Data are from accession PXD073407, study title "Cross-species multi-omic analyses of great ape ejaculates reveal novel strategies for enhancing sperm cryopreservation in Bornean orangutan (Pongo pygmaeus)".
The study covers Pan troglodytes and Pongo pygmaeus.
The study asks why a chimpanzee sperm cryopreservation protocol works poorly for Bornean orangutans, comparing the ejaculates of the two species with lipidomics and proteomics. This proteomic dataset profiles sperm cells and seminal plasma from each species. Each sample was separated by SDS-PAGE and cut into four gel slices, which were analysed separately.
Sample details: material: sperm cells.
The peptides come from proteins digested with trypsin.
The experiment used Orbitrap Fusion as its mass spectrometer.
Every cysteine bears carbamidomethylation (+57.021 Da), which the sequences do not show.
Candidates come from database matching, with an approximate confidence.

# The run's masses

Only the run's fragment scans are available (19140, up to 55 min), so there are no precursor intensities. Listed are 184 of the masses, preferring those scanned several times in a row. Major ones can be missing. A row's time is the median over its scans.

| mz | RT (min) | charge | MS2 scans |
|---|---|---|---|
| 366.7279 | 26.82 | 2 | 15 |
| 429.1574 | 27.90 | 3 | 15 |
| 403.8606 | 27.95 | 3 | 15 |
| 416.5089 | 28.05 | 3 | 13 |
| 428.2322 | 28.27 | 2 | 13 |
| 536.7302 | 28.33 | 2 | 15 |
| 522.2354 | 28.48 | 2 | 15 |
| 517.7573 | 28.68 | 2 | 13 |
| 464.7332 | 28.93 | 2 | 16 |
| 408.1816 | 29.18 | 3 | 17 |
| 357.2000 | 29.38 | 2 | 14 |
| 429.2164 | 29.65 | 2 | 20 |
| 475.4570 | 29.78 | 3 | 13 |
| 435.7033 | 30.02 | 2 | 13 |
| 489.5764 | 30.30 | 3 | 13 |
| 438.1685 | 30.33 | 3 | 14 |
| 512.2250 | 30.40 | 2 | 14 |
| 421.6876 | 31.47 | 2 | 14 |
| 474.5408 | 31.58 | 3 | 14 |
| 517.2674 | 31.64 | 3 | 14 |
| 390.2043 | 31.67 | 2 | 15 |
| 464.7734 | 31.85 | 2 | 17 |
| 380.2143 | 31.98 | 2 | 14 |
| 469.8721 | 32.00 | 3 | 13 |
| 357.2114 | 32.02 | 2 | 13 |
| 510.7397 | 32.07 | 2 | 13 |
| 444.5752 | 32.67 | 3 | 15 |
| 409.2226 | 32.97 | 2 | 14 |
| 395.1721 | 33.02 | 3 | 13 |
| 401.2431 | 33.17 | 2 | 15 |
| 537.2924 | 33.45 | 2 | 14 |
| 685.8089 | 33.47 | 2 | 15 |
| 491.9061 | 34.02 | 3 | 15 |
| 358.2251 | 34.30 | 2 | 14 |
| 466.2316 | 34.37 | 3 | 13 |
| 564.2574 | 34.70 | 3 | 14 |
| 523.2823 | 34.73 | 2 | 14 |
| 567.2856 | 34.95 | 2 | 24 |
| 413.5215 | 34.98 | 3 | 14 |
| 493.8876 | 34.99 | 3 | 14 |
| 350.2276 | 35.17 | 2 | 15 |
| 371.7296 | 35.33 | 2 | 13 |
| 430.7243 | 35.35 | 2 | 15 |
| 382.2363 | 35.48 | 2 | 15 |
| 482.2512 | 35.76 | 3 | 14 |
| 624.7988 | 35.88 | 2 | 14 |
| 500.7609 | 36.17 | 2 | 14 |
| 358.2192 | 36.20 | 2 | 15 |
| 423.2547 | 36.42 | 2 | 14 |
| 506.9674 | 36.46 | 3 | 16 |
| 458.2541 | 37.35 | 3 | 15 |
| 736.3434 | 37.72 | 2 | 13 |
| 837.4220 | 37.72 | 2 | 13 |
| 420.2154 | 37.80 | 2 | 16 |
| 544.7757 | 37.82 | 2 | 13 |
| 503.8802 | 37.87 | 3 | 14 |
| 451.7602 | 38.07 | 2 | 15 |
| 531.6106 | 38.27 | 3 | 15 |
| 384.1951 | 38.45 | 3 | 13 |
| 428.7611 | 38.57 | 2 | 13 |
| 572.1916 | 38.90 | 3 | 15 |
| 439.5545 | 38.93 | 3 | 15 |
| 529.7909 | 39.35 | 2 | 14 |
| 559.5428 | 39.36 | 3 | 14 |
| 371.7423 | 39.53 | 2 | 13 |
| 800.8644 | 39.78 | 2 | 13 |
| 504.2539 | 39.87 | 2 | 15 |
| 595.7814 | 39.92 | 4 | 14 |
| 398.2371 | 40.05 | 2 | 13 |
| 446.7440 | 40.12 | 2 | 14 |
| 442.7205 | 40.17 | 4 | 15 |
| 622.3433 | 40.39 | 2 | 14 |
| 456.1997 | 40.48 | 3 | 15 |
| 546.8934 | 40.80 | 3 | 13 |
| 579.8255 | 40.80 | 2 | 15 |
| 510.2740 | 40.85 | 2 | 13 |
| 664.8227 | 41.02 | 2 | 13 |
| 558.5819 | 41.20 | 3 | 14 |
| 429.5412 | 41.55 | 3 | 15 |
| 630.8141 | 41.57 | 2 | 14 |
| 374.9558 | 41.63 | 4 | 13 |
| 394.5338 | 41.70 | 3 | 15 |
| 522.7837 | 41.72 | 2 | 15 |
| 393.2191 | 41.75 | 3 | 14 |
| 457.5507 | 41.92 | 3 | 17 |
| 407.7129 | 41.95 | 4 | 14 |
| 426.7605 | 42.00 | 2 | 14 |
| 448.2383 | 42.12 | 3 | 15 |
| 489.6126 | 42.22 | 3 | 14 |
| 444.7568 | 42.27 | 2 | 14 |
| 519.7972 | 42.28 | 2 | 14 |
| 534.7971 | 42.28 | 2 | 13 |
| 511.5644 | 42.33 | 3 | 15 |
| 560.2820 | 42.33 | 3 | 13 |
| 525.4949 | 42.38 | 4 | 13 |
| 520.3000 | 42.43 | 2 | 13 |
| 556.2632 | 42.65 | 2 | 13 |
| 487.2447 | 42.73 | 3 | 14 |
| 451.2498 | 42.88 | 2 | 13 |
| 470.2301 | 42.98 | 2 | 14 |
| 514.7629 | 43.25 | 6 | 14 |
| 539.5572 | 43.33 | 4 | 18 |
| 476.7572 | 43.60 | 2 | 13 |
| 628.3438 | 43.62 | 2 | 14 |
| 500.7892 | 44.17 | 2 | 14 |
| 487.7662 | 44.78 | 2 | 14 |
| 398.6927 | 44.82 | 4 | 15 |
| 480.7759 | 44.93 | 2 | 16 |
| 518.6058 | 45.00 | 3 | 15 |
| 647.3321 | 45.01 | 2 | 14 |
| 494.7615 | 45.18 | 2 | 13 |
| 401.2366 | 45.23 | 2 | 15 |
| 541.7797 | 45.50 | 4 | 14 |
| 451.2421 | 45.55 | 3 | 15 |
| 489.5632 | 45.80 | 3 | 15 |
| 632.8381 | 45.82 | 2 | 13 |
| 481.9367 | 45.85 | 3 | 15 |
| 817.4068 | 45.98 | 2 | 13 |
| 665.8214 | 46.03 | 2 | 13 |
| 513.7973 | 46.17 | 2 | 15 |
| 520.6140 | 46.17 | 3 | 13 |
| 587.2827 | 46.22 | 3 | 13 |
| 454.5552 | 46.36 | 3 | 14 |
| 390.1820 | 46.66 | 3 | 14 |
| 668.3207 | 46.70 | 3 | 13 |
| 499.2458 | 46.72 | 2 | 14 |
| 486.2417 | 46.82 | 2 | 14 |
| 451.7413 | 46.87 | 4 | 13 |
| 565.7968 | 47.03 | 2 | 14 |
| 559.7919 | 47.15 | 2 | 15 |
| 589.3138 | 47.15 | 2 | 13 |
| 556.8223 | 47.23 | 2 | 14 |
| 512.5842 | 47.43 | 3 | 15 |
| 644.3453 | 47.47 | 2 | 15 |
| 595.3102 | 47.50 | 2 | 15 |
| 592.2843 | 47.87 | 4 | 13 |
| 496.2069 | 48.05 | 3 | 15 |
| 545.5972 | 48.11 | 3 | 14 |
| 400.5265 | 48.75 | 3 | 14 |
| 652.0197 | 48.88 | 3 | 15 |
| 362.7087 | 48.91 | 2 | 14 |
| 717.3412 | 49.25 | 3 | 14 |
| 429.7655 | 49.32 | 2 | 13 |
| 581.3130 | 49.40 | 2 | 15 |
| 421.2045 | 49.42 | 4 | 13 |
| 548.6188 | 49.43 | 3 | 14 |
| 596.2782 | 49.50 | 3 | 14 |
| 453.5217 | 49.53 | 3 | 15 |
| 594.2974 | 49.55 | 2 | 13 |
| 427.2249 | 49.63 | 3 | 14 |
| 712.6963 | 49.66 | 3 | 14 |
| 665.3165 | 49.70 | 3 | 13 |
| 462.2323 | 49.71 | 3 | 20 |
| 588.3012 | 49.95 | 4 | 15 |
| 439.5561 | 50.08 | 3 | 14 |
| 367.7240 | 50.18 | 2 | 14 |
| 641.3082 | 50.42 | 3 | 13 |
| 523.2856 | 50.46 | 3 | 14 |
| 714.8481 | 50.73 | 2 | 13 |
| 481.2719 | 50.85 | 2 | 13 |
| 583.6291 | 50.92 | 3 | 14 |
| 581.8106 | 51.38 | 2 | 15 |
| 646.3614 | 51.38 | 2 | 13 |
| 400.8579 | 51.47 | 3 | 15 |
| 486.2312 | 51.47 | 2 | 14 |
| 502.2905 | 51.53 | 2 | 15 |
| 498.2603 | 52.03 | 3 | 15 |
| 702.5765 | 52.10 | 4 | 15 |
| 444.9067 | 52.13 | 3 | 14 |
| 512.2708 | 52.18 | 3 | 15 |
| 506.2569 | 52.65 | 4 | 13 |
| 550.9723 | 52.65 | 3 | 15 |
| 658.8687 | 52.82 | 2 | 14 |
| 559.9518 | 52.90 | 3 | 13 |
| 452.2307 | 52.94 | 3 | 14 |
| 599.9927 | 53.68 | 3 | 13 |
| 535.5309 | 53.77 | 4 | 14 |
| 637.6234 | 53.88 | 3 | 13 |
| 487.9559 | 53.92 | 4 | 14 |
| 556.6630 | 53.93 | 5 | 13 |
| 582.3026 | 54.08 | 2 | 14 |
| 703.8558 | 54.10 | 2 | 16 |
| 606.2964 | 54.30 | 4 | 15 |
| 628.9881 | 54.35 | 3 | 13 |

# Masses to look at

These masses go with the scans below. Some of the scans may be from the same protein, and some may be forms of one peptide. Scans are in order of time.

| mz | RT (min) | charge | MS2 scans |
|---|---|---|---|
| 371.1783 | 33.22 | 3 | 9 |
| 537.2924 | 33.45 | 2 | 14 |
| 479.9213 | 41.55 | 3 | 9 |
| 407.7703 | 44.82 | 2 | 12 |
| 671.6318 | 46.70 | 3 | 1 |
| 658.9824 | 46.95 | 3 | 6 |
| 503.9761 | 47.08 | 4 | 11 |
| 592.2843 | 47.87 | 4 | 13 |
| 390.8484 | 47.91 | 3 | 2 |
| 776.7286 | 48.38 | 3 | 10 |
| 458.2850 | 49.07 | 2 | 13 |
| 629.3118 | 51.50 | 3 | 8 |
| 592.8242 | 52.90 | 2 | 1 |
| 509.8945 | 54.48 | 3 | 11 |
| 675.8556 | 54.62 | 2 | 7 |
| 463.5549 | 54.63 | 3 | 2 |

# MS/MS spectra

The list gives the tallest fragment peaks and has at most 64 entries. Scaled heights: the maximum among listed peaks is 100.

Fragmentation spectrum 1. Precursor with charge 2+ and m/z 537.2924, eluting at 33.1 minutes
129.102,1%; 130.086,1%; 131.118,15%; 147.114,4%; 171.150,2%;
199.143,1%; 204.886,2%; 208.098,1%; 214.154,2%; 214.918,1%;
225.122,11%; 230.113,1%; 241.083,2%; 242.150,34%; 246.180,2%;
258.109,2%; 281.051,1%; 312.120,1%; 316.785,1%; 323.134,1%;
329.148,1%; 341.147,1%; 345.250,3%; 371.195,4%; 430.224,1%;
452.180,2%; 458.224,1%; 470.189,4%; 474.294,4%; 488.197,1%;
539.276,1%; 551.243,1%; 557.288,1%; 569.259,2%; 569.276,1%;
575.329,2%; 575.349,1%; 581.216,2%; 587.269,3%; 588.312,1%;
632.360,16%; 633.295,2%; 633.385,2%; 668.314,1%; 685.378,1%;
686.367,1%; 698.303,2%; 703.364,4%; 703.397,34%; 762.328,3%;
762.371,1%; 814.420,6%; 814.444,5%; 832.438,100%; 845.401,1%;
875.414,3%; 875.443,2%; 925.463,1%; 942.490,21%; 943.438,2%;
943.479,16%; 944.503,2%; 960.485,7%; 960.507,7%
Peak identities: 147.114 -> y1; 246.180 -> y2; 345.250 -> y3; 474.294 -> y4; 575.349 -> y5; 632.360 -> y6; 703.397 -> y7; 832.438 -> y8; 960.507 -> y9; 242.150 -> b2; 371.195 -> b3; 129.102 -> y1-H2O; 130.086 -> y1-NH3; 685.378 -> y7-H2O; 686.367 -> y7-NH3; 814.420 -> y8-H2O; 942.490 -> y9-H2O; 943.479 -> y9-NH3; 225.122 -> b2-NH3; 214.154 -> a2; 171.150 -> internal-VV-CO; 199.143 -> internal-VV; 230.113 -> internal-AGT; 258.109 -> internal-QE; 329.148 -> internal-QEA
Sequences that fit:
  IQEAGTEVVK [0.99]

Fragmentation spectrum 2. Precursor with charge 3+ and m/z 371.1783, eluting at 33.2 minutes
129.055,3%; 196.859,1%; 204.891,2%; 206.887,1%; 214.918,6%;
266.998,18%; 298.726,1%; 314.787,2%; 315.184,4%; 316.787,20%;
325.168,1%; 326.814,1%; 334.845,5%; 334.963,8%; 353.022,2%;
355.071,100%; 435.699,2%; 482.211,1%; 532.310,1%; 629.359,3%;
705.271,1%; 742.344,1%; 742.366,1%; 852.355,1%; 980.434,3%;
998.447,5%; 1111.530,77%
Peak identities: 435.699 -> y8^2+; 998.447 -> y9; 980.434 -> y9-H2O; 1111.530 -> p
Sequences that fit:
  IQEAGTEVVK with a calcium ion in place of two protons (+37.947 Da); the site is not settled [0.40]

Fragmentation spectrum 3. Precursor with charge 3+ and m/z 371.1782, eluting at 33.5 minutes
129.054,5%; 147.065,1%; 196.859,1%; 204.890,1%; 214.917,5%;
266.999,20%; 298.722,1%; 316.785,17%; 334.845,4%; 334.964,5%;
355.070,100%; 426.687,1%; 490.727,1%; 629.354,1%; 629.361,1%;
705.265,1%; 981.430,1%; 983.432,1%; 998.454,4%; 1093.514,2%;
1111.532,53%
Peak identities: 998.454 -> y9; 426.687 -> y8-H2O^2+; 981.430 -> y9-NH3; 490.727 -> y9-H2O^2+; 1111.532 -> p
Sequences that fit:
  IQEAGTEVVK with a calcium ion in place of two protons (+37.947 Da); the site is not settled [0.35]

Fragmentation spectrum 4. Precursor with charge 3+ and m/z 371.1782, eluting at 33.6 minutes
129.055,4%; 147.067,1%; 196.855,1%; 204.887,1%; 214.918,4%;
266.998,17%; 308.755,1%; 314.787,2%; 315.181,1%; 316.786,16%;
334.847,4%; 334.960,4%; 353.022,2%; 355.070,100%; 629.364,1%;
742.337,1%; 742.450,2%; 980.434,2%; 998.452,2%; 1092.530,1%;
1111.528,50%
Peak identities: 998.452 -> y9; 980.434 -> y9-H2O; 1111.528 -> p
Sequences that fit:
  IQEAGTEVVK with a calcium ion in place of two protons (+37.947 Da); the site is not settled [0.40]

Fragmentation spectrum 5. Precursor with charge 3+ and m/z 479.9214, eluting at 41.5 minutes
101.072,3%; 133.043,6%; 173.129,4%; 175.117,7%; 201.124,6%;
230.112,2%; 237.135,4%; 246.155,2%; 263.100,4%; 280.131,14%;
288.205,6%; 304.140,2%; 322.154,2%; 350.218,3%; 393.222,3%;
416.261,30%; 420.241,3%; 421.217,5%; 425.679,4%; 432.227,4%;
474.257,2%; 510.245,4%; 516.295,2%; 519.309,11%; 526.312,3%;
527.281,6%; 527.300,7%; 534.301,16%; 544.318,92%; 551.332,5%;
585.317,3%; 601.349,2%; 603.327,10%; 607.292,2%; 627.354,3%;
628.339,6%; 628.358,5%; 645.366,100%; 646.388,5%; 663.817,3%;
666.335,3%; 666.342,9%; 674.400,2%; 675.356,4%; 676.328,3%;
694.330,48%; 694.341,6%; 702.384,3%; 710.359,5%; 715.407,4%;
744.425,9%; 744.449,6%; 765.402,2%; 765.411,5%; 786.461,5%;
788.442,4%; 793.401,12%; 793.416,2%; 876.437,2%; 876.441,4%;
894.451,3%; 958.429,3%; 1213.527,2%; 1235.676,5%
Peak identities: 175.117 -> y1; 288.205 -> y2; 416.261 -> y3; 544.318 -> y4; 645.366 -> y5; 744.425 -> y6; 322.154 -> b3; 421.217 -> b4; 534.301 -> b5; 694.330 -> b6; 793.401 -> b7; 894.451 -> b8; 526.312 -> y4-H2O; 527.300 -> y4-NH3; 628.339 -> y5-NH3; 1235.676 -> y10-H2O; 304.140 -> b3-H2O; 516.295 -> b5-H2O; 676.328 -> b6-H2O; 876.441 -> b8-H2O; 393.222 -> a4; 666.335 -> a6; 765.402 -> a7; 474.257 -> p-NH3^3+; 173.129 -> internal-VT-CO; 201.124 -> internal-VT; 230.112 -> internal-TQ; 237.135 -> internal-HV; 350.218 -> internal-HVL; 510.245 -> internal-HVLC; 133.043 -> imm(C(cam))
Sequences that fit:
  SPHVLCVTQQLR [0.99]

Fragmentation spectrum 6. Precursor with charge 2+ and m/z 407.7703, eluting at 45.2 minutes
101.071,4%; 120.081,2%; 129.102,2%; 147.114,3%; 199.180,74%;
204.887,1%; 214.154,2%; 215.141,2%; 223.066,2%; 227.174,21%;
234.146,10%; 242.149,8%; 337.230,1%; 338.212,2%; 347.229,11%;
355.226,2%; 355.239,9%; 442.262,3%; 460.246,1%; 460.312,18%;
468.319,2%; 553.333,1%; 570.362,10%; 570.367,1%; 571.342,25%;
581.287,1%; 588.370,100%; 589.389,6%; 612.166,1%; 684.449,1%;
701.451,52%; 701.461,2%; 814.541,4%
Peak identities: 147.114 -> y1; 234.146 -> y2; 347.229 -> y3; 460.312 -> y4; 588.370 -> y5; 701.451 -> y6; 227.174 -> b2; 355.239 -> b3; 468.319 -> b4; 129.102 -> y1-H2O; 570.362 -> y5-H2O; 571.342 -> y5-NH3; 337.230 -> b3-H2O; 338.212 -> b3-NH3; 199.180 -> a2; 814.541 -> p; 214.154 -> internal-LQ-CO; 242.149 -> internal-LQ; 101.071 -> imm(Q)
Sequences that fit:
  LLQILSK [0.98]

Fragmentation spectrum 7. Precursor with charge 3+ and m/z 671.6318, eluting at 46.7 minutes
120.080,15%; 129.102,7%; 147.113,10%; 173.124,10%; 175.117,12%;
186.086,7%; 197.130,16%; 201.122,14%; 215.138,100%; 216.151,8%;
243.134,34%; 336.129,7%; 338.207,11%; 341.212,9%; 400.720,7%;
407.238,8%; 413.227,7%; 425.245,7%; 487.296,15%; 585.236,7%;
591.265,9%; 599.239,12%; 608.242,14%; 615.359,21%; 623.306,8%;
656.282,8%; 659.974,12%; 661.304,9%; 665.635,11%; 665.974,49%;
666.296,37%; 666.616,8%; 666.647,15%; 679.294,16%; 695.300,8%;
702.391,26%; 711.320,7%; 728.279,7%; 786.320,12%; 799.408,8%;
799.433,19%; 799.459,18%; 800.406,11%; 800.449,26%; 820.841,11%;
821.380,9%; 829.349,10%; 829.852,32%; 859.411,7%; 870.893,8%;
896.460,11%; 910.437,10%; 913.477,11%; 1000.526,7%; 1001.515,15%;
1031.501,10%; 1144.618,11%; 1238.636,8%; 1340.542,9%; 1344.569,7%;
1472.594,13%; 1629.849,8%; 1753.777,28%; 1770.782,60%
Peak identities: 175.117 -> y1; 487.296 -> y4; 615.359 -> y5; 702.391 -> y6; 799.433 -> y7; 913.477 -> y8; 1000.526 -> y9; 829.349 -> y15^2+; 1770.782 -> y16; 243.134 -> b2; 695.300 -> b6; 896.460 -> y8-NH3; 820.841 -> y15-NH3^2+; 1753.777 -> y16-NH3; 338.207 -> b3-H2O; 425.245 -> b4-H2O; 215.138 -> a2; 665.635 -> p-H2O^3+; 665.974 -> p-NH3^3+; 201.122 -> internal-LS
Sequences that fit:
  EILSVDCSASNPSQAQLR + a calcium ion in place of two protons (+37.947 Da) (site open) [0.90]

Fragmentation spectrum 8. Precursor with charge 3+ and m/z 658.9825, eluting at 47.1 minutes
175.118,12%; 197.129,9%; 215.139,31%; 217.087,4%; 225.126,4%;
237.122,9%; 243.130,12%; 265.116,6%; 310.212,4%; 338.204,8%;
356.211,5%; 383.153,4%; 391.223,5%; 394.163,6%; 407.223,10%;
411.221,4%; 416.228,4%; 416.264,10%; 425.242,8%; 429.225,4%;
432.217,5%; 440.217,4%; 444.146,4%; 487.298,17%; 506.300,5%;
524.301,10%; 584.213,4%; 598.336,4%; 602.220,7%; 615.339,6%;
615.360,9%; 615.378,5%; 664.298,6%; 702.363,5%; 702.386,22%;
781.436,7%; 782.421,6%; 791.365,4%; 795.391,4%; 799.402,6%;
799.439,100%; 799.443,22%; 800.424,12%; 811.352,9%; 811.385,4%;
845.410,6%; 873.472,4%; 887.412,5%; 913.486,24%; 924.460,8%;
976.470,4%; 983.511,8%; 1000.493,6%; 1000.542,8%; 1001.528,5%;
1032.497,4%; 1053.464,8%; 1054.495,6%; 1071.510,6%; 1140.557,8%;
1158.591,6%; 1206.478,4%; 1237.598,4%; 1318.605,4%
Compared with scan 7, the neutral mass is about 37.95 Da lighter. Recurring here: scan 7's b2, y1, y4, y5, y6, y7 and y8.
Peak identities: 175.118 -> y1; 416.264 -> y3; 487.298 -> y4; 615.360 -> y5; 702.386 -> y6; 799.443 -> y7; 913.486 -> y8; 1158.591 -> y11; 1318.605 -> y12; 243.130 -> b2; 598.336 -> y5-NH3; 781.436 -> y7-H2O; 782.421 -> y7-NH3; 391.223 -> y7-H2O^2+; 1140.557 -> y11-H2O; 225.126 -> b2-H2O; 338.204 -> b3-H2O; 425.242 -> b4-H2O; 524.301 -> b5-H2O; 215.139 -> a2
Sequences that fit:
  EILSVDCSASNPSQAQLR [0.99]

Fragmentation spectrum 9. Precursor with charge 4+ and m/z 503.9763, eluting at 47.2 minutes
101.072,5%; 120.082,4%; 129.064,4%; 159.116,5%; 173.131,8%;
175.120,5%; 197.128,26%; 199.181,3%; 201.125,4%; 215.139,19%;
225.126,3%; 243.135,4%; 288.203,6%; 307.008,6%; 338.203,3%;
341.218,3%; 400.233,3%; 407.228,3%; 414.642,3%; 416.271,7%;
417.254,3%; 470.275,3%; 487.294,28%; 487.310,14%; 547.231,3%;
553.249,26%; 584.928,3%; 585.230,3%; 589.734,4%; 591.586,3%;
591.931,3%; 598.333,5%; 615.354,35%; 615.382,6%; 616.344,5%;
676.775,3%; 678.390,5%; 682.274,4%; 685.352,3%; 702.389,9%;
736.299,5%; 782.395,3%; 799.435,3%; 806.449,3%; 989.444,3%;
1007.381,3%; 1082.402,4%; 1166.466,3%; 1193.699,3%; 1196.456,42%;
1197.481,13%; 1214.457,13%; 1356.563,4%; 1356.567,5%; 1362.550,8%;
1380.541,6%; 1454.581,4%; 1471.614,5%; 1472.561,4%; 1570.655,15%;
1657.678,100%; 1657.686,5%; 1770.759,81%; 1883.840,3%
Same neutral mass as scan 7, in a different charge state and at about the same time. Shared peaks include that scan's b2, y1, y4, y5, y6, y7 and y16.
Peak identities: 175.120 -> y1; 288.203 -> y2; 487.294 -> y4; 615.354 -> y5; 702.389 -> y6; 799.435 -> y7; 400.233 -> y7^2+; 1471.614 -> y13; 736.299 -> y13^2+; 1570.655 -> y14; 1657.686 -> y15; 1770.759 -> y16; 1883.840 -> y17; 243.135 -> b2; 1214.457 -> b11; 470.275 -> y4-NH3; 598.333 -> y5-NH3; 685.352 -> y6-NH3; 1454.581 -> y13-NH3; 225.126 -> b2-H2O; 338.203 -> b3-H2O; 1082.402 -> b10-H2O; 1196.456 -> b11-H2O; 1380.541 -> b13-H2O; 215.139 -> a2; 101.072 -> imm(Q)
Sequences that fit:
  EILSVDCSASNPSQAQLR and a calcium ion in place of two protons (+37.947 Da), position not fixed by the fragments [0.90]

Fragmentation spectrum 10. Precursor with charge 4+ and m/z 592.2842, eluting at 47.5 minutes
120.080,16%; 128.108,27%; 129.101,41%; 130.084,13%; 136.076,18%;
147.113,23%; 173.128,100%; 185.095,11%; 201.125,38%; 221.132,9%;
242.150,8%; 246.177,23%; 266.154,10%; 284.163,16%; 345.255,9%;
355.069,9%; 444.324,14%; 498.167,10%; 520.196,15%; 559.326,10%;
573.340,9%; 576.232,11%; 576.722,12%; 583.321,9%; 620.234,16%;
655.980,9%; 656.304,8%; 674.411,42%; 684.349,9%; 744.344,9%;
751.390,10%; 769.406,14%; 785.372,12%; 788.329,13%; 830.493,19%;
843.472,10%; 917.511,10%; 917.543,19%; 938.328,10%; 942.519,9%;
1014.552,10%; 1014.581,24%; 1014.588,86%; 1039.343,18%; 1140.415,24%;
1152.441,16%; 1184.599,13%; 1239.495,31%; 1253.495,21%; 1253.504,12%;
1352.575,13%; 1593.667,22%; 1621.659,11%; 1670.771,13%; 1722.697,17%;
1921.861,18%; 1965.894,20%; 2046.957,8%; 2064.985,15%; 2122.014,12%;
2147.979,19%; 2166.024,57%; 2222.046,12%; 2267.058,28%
Peak identities: 147.113 -> y1; 246.177 -> y2; 345.255 -> y3; 173.128 -> y3^2+; 444.324 -> y4; 674.411 -> y6; 830.493 -> y8; 917.543 -> y9; 1014.581 -> y10; 684.349 -> y13^2+; 785.372 -> y15^2+; 1670.771 -> y16; 1965.894 -> y19; 655.980 -> y19^3+; 2064.985 -> y20; 2166.024 -> y21; 2267.058 -> y22; 201.125 -> b2; 1239.495 -> b12; 620.234 -> b12^2+; 1352.575 -> b13; 1593.667 -> b16; 129.101 -> y1-H2O; 130.084 -> y1-NH3; 2046.957 -> y20-H2O; 2147.979 -> y21-H2O; 284.163 -> b3-H2O; 788.329 -> b16-H2O^2+
Sequences that fit:
  VTTVASHTSDSDIPSGVTEVVVK with a calcium ion in place of two protons (+37.947 Da) (unlocalised) [0.90]

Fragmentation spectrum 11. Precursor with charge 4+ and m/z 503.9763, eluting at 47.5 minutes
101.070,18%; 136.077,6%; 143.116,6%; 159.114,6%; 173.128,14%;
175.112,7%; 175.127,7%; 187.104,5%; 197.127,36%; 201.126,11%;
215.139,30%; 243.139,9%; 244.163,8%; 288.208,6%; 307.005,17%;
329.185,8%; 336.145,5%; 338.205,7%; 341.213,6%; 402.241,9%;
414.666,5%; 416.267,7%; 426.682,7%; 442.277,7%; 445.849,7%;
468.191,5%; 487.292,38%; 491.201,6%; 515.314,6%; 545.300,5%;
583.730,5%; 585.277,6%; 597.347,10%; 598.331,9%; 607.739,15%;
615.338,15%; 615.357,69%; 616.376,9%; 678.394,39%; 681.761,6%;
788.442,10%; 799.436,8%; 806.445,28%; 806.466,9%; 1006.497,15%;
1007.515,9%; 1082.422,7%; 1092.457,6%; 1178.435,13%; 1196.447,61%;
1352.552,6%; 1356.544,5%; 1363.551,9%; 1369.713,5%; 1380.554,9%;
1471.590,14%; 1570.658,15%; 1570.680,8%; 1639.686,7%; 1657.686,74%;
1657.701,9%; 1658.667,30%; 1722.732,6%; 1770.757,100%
The same precursor as scan 9 and at about the same time. The peaks in common include that scan's y2, y4, y5, y7, y13, y14, y15 and y16.
Peak identities: 288.208 -> y2; 416.267 -> y3; 487.292 -> y4; 615.357 -> y5; 799.436 -> y7; 1471.590 -> y13; 1570.658 -> y14; 1657.686 -> y15; 1770.757 -> y16; 598.331 -> y5-NH3; 1639.686 -> y15-H2O; 338.205 -> b3-H2O; 1082.422 -> b10-H2O; 1196.447 -> b11-H2O; 1380.554 -> b13-H2O; 215.139 -> a2; 101.070 -> imm(Q)
Sequences that fit:
  EILSVDCSASNPSQAQLR with a calcium ion in place of two protons (+37.947 Da) (unlocalised) [0.90]

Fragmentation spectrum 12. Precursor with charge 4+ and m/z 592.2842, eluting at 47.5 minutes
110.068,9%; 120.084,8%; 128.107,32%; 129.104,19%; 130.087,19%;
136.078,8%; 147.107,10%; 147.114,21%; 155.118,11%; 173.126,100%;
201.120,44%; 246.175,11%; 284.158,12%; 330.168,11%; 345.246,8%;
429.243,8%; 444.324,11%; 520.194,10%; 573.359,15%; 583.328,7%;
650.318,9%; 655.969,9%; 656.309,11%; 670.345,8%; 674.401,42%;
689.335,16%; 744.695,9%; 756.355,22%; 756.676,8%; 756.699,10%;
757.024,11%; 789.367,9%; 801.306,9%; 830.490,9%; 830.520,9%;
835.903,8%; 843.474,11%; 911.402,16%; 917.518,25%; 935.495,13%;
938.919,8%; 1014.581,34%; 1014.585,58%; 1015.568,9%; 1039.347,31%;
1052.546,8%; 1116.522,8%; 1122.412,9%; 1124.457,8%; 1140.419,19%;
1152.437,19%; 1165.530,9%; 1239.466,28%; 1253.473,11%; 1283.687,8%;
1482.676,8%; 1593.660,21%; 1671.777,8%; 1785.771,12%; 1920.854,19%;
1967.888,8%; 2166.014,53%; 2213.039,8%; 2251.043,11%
The same precursor as scan 10 and at about the same time. A modification may sit on another residue here, which would move the fragments between the two sites. The peaks in common include that scan's y3, y3^2+, y4, y6, y8, y10, y19^3+ and y21.
Peak identities: 147.114 -> y1; 246.175 -> y2; 345.246 -> y3; 173.126 -> y3^2+; 444.324 -> y4; 573.359 -> y5; 674.401 -> y6; 830.490 -> y8; 917.518 -> y9; 1014.585 -> y10; 1482.676 -> y14; 835.903 -> y16^2+; 655.969 -> y19^3+; 2166.014 -> y21; 756.355 -> y22^3+; 201.120 -> b2; 1124.457 -> b11; 1239.466 -> b12; 1593.660 -> b16; 130.087 -> y1-NH3; 938.919 -> y18-H2O^2+; 284.158 -> b3-H2O; 110.068 -> imm(H); 656.309 -> y19^3+ 13C
Sequences that fit:
  VTTVASHTSDSDIPSGVTEVVVK + a calcium ion in place of two protons (+37.947 Da) (site open) [0.90]

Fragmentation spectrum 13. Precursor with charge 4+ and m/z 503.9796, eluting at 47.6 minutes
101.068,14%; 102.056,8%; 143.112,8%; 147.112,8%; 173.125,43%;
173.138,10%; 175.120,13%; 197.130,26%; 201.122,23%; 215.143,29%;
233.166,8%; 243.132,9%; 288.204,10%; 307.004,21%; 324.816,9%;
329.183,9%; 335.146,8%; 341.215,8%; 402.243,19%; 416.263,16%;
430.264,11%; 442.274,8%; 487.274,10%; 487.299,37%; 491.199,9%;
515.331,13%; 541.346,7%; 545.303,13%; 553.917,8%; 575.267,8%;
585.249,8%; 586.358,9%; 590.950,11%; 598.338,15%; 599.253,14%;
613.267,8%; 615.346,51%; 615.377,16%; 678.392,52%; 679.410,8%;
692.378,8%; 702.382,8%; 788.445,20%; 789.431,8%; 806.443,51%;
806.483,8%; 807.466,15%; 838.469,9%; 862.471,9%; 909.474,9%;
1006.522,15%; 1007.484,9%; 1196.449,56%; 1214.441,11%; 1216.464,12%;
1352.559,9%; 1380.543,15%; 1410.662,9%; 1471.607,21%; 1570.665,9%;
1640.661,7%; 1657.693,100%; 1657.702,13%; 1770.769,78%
Relative to scan 8, this peptide measures about 37.96 Da heavier. Recurring here: that scan's b2, y1, y3, y4, y5 and y6.
Peak identities: 175.120 -> y1; 288.204 -> y2; 416.263 -> y3; 487.299 -> y4; 615.346 -> y5; 702.382 -> y6; 1471.607 -> y13; 1570.665 -> y14; 1657.702 -> y15; 1770.769 -> y16; 243.132 -> b2; 598.338 -> y5-NH3; 1640.661 -> y15-NH3; 1196.449 -> b11-H2O; 1380.543 -> b13-H2O; 102.056 -> a1; 215.143 -> a2
Sequences that fit:
  EILSVDCSASNPSQAQLR, carrying a potassium ion in place of a proton (+37.956 Da) at an undetermined site [0.90]

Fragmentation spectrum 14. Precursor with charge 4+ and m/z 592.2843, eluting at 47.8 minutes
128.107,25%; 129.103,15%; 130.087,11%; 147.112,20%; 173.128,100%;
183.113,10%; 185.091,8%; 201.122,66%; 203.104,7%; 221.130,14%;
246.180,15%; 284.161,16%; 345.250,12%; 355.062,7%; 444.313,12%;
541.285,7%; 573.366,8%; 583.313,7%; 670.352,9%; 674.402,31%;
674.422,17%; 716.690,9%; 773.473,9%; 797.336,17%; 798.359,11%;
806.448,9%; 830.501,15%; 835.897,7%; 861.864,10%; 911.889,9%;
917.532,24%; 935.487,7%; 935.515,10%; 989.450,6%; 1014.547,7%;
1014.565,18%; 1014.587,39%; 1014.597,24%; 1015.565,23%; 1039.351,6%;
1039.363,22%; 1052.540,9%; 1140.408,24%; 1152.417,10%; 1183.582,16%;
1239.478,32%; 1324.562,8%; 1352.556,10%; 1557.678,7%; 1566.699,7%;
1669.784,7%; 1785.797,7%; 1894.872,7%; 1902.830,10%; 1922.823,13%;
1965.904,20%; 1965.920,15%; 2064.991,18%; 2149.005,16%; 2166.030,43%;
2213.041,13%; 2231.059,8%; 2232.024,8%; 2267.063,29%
The same precursor as scan 10 and at about the same time. A modification may sit on another residue here, which would move the fragments between the two sites. The peaks in common include scan 10's y6, y8, y9, y10, y19, y20, y21 and y22.
Peak identities: 147.112 -> y1; 246.180 -> y2; 345.250 -> y3; 173.128 -> y3^2+; 444.313 -> y4; 573.366 -> y5; 674.402 -> y6; 773.473 -> y7; 830.501 -> y8; 917.532 -> y9; 1014.587 -> y10; 835.897 -> y16^2+; 1894.872 -> y18; 1965.904 -> y19; 2064.991 -> y20; 2166.030 -> y21; 2267.063 -> y22; 201.122 -> b2; 1239.478 -> b12; 1352.556 -> b13; 797.336 -> b16^2+; 1922.823 -> b19; 129.103 -> y1-H2O; 130.087 -> y1-NH3; 2149.005 -> y21-NH3; 183.113 -> b2-H2O; 284.161 -> b3-H2O; 1324.562 -> a13; 185.091 -> internal-PS; 203.104 -> internal-TT
Sequences that fit:
  VTTVASHTSDSDIPSGVTEVVVK and a calcium ion in place of two protons (+37.947 Da), position not fixed by the fragments [0.90]

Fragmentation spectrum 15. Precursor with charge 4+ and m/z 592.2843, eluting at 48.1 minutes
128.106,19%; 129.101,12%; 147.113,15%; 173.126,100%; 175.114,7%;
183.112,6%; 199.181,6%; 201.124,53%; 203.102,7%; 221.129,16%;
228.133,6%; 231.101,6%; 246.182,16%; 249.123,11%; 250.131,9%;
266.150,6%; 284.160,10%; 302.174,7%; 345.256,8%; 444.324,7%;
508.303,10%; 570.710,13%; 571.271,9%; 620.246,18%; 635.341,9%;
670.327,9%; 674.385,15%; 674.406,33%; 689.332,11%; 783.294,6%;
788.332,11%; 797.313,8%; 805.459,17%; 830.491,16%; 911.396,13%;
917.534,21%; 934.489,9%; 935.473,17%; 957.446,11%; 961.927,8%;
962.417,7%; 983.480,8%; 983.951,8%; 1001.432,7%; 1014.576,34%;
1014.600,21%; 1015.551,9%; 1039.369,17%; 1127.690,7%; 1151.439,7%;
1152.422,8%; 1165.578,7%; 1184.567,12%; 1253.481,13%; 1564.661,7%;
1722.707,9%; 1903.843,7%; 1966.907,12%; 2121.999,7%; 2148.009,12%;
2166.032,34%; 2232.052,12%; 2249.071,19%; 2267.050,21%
The same precursor as scan 14 and at about the same time. A modification may sit on another residue here, which would move the fragments between the two sites. Shared peaks include scan 14's y3^2+, y4, y6, y8, y9, y10, y21 and y22.
Peak identities: 147.113 -> y1; 246.182 -> y2; 345.256 -> y3; 173.126 -> y3^2+; 444.324 -> y4; 674.406 -> y6; 830.491 -> y8; 917.534 -> y9; 1014.576 -> y10; 2166.032 -> y21; 2267.050 -> y22; 201.124 -> b2; 302.174 -> b3; 620.246 -> b12^2+; 961.927 -> b19^2+; 129.101 -> y1-H2O; 2148.009 -> y21-H2O; 2249.071 -> y22-H2O; 183.112 -> b2-H2O; 284.160 -> b3-H2O; 788.332 -> b16-H2O^2+; 203.102 -> internal-TT; 571.271 -> internal-PSGVTE
Sequences that fit:
  VTTVASHTSDSDIPSGVTEVVVK + a calcium ion in place of two protons (+37.947 Da) (site open) [0.90]

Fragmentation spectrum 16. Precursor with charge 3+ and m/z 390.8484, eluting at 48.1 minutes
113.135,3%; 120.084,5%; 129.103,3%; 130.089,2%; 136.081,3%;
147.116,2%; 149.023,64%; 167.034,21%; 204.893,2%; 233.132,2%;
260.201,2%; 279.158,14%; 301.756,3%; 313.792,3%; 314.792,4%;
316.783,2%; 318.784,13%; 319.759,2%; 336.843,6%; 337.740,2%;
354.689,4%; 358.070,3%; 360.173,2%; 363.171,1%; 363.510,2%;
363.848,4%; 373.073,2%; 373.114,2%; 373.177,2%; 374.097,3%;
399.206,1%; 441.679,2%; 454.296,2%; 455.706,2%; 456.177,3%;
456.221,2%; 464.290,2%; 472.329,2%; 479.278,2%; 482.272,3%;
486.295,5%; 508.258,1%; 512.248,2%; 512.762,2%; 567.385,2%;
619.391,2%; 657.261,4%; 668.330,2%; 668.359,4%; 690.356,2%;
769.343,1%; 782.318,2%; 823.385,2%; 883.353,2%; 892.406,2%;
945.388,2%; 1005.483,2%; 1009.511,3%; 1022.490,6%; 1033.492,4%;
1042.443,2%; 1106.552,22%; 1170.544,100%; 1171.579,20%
Peak identities: 260.201 -> y2; 486.295 -> y4; 823.385 -> y7; 455.706 -> y8^2+; 512.248 -> y9^2+; 782.318 -> b7; 129.103 -> y1-H2O; 892.406 -> y8-H2O; 1005.483 -> y9-H2O; 233.132 -> a2; 1170.544 -> p
Sequences that fit:
  M(+15.99)ISDAIPELK and a calcium ion in place of two protons (+37.947 Da), position not fixed by the fragments [0.40]

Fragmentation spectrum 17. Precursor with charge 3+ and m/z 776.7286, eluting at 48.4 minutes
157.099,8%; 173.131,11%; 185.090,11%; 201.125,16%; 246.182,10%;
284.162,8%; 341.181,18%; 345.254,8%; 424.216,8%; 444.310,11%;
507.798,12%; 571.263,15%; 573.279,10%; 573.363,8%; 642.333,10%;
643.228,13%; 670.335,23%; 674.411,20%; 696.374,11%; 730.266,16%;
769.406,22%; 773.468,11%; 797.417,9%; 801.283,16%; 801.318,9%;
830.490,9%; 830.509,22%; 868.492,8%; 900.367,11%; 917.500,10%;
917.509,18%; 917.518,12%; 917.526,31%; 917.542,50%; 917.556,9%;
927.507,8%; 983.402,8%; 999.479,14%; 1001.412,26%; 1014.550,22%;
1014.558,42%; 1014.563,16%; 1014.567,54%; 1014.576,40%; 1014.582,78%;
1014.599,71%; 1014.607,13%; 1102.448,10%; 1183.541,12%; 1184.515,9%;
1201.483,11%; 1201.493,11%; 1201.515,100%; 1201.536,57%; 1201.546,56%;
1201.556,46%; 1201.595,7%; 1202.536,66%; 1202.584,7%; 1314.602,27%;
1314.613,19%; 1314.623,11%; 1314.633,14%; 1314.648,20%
Against scan 10, this peptide measures about 37.94 Da lighter. Shared peaks include scan 10's b2, y2, y3, y3^2+, y6, y8, y9 and y10. Moved by the same mass: that scan's b12 to 1201.536, b13 to 1314.613.
Peak identities: 246.182 -> y2; 345.254 -> y3; 173.131 -> y3^2+; 444.310 -> y4; 573.363 -> y5; 674.411 -> y6; 773.468 -> y7; 830.490 -> y8; 917.526 -> y9; 1014.582 -> y10; 507.798 -> y10^2+; 201.125 -> b2; 696.374 -> b7; 797.417 -> b8; 999.479 -> b10; 1201.536 -> b12; 1314.613 -> b13; 284.162 -> b3-H2O; 1183.541 -> b12-H2O; 341.181 -> internal-PSGV
Sequences that fit:
  VTTVASHTSDSDIPSGVTEVVVK [0.99]

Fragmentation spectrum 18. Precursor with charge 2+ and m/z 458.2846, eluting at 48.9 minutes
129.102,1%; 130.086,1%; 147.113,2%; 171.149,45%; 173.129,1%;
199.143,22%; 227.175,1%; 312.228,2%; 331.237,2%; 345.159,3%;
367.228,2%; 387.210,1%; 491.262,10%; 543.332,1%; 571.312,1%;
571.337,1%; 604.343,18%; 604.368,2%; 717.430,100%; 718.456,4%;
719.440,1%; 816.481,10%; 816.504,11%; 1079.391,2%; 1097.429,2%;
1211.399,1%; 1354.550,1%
Peak identities: 147.113 -> y1; 331.237 -> y3; 491.262 -> y4; 604.343 -> y5; 717.430 -> y6; 816.504 -> y7; 199.143 -> b2; 312.228 -> b3; 129.102 -> y1-H2O; 130.086 -> y1-NH3; 171.149 -> a2; 227.175 -> internal-LL; 345.159 -> internal-LCA
Sequences that fit:
  VVLLCALK [0.99]

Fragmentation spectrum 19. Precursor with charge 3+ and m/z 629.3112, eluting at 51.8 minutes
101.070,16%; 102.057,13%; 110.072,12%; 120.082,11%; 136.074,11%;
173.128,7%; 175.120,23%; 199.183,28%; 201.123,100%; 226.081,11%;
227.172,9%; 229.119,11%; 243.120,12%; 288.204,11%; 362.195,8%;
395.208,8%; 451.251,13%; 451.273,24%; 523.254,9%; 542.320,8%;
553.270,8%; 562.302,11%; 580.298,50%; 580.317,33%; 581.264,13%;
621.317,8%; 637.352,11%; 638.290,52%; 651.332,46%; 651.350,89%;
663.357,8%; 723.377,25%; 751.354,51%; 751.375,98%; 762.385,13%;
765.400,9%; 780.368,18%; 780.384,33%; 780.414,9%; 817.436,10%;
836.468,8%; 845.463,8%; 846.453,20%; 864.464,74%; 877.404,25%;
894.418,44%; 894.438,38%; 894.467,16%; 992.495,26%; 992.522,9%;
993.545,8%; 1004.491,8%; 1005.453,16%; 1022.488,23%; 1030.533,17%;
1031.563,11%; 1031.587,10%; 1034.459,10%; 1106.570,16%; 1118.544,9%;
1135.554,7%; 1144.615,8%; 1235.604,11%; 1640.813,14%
Peak identities: 175.120 -> y1; 288.204 -> y2; 451.273 -> y3; 580.317 -> y4; 651.350 -> y5; 780.384 -> y6; 894.438 -> y7; 1022.488 -> y8; 1135.554 -> y9; 765.400 -> y13^2+; 229.119 -> b2; 581.264 -> b5; 638.290 -> b6; 751.375 -> b7; 864.464 -> b8; 992.522 -> b9; 1106.570 -> b10; 1235.604 -> b11; 562.302 -> y4-H2O; 762.385 -> y6-H2O; 877.404 -> y7-NH3; 1004.491 -> y8-H2O; 1005.453 -> y8-NH3; 1118.544 -> y9-NH3; 1640.813 -> y14-NH3; 846.453 -> b8-H2O; 201.123 -> a2; 723.377 -> a7; 836.468 -> a8; 395.208 -> internal-SHGI; 101.070 -> imm(Q); 102.057 -> imm(E); 110.072 -> imm(H); 136.074 -> imm(Y)
Sequences that fit:
  DIQSHGIIQNEAEYLR [0.99]

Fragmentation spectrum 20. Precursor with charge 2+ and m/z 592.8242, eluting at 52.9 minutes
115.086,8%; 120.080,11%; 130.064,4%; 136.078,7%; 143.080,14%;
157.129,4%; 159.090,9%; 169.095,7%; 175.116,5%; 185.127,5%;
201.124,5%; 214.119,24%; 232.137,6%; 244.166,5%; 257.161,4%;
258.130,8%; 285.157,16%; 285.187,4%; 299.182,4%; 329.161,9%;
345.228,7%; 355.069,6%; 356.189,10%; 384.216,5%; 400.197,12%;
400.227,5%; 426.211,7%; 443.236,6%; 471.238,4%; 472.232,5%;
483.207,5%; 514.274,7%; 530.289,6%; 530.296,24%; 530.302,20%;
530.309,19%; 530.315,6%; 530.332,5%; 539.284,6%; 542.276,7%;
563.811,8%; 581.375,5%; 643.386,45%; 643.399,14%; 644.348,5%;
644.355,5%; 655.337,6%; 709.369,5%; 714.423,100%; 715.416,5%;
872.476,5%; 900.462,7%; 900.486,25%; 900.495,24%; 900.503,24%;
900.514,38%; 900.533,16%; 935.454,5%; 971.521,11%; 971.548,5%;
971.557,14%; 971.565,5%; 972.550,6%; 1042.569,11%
Peak identities: 175.116 -> y1; 232.137 -> y2; 345.228 -> y3; 530.302 -> y5; 643.386 -> y6; 714.423 -> y7; 900.503 -> y8; 971.548 -> y9; 1042.569 -> y10; 143.080 -> b2; 214.119 -> b3; 285.157 -> b4; 471.238 -> b5; 542.276 -> b6; 115.086 -> a2; 257.161 -> a4; 443.236 -> a5; 514.274 -> a6; 185.127 -> internal-AL; 329.161 -> internal-AAW; 356.189 -> internal-GQIG; 400.197 -> internal-AAAW; 159.090 -> imm(W)
Sequences that fit:
  AAAAWALGQIGR [0.99]

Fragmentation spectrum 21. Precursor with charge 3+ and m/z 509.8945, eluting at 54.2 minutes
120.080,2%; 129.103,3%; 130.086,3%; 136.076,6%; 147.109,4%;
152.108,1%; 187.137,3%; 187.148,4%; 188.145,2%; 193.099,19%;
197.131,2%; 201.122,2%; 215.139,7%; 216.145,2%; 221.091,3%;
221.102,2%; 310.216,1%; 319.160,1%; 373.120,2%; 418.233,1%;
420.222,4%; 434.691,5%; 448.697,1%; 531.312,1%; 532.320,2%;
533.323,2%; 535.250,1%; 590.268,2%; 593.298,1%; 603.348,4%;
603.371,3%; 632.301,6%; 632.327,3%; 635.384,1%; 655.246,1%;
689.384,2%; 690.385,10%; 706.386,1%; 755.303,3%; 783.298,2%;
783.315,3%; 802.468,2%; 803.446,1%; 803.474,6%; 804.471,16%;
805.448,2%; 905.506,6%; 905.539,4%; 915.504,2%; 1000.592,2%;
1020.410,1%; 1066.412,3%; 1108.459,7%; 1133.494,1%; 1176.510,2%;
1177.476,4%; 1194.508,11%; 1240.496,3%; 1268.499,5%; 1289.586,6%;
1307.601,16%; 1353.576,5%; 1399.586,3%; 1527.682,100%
Peak identities: 420.222 -> y3; 535.250 -> y4; 632.301 -> y5; 1194.508 -> y10; 1307.601 -> y11; 221.091 -> b2; 655.246 -> b6; 783.298 -> b7; 1108.459 -> b10; 1268.499 -> b11; 129.103 -> y1-H2O; 130.086 -> y1-NH3; 1176.510 -> y10-H2O; 1177.476 -> y10-NH3; 1289.586 -> y11-H2O; 193.099 -> a2; 755.303 -> a7; 1240.496 -> a11; 1527.682 -> p; 373.120 -> internal-PDC; 136.076 -> imm(Y)
Sequences that fit:
  GYLGPEQLPDCLK + a calcium ion in place of two protons (+37.947 Da) (site open) [0.90]

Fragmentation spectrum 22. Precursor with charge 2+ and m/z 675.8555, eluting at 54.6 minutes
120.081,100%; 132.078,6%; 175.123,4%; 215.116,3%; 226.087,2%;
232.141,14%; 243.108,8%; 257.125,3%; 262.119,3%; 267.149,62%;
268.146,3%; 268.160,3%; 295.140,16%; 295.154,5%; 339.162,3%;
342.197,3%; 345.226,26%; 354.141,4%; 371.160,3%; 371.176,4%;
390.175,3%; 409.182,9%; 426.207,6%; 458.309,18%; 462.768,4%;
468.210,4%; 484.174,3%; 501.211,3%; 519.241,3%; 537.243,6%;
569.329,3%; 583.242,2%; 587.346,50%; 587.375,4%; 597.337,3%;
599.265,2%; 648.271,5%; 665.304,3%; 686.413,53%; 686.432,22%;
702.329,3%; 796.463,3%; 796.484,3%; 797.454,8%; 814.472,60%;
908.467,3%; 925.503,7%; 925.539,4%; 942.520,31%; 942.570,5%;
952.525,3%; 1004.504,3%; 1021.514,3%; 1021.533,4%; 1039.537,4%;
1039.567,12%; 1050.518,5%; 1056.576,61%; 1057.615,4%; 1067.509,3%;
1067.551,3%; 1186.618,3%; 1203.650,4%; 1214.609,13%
Peak identities: 232.141 -> y2; 345.226 -> y3; 458.309 -> y4; 587.346 -> y5; 686.413 -> y6; 814.472 -> y7; 942.520 -> y8; 1056.576 -> y9; 1203.650 -> y10; 295.140 -> b2; 409.182 -> b3; 537.243 -> b4; 665.304 -> b5; 215.116 -> y2-NH3; 569.329 -> y5-H2O; 796.463 -> y7-H2O; 797.454 -> y7-NH3; 925.503 -> y8-NH3; 462.768 -> y8-H2O^2+; 1039.567 -> y9-NH3; 1186.618 -> y10-NH3; 519.241 -> b4-H2O; 648.271 -> b5-NH3; 267.149 -> a2; 243.108 -> internal-NQ; 257.125 -> internal-QQ; 262.119 -> internal-FN; 390.175 -> internal-FNQ; 120.081 -> imm(F)
Sequences that fit:
  FFNQQVEILGR [0.99]

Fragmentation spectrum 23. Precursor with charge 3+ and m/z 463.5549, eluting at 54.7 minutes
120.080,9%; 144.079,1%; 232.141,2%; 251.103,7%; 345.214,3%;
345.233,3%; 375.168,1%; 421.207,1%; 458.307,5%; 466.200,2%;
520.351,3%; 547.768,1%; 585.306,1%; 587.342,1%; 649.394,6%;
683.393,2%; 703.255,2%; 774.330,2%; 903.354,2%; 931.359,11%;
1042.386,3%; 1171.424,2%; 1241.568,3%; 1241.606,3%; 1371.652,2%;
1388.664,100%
Peak identities: none
Sequences that fit: unidentified

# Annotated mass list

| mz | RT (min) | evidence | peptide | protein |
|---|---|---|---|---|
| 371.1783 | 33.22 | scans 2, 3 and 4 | IQEAGTEVVK + a calcium ion in place of two protons (+37.947 Da) (site open) (only a guess) | MDH2, if the peptide is right |
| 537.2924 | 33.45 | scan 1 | IQEAGTEVVK | MDH2 |
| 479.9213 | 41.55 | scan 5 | SPHVLCVTQQLR | ZPBP |
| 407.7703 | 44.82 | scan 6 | LLQILSK | ZPBP |
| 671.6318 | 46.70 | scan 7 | EILSVDCSASNPSQAQLR + a calcium ion in place of two protons (+37.947 Da) (site open) | CLU |
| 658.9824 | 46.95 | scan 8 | EILSVDCSASNPSQAQLR | CLU |
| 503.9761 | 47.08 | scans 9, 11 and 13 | EILSVDCSASNPSQAQLR with a calcium ion in place of two protons (+37.947 Da) (unlocalised) | CLU |
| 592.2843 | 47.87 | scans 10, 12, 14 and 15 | VTTVASHTSDSDIPSGVTEVVVK with a calcium ion in place of two protons (+37.947 Da) (unlocalised) | CLU |
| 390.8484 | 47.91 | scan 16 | M(+15.99)ISDAIPELK with a calcium ion in place of two protons (+37.947 Da); the site is not settled (only a guess) | MDH2, if the peptide is right |
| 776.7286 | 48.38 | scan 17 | VTTVASHTSDSDIPSGVTEVVVK | CLU |
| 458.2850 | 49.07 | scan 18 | VVLLCALK | CAPZA3 |
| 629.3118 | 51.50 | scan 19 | DIQSHGIIQNEAEYLR | CAPZA3 |
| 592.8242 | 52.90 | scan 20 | AAAAWALGQIGR | Sperm-associated antigen 6 (G2HJB0) |
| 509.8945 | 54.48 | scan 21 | GYLGPEQLPDCLK with a calcium ion in place of two protons (+37.947 Da); the site is not settled | MDH2 |
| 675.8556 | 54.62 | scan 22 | FFNQQVEILGR | ZPBP |
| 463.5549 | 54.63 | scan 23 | no label | - |

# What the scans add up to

- Scans 1 and 21: 2 peptides of Malate dehydrogenase (MDH2, H2QUS9). These scans cover residues 79-91 and 230-239 of its 338 residues. Scans 2, 3, 4 and 16 may belong here too.
- Scans 5, 6 and 22: 3 peptides of ZPBP isoform 2 (ZPBP, A0A6D2W9B5). These scans cover residues 80-91, 194-200 and 269-279 of its 351 residues.
- Scans 7, 8, 9, 10, 11, 12, 13, 14, 15 and 17: 2 peptides of Clusterin (CLU, A0A6D2WXD2). These scans cover residues 307-324 and 386-408 of its 449 residues.
- Scans 18 and 19: 2 peptides of F-actin-capping protein subunit alpha (CAPZA3, G2HI32). These scans cover residues 103-126 of its 299 residues.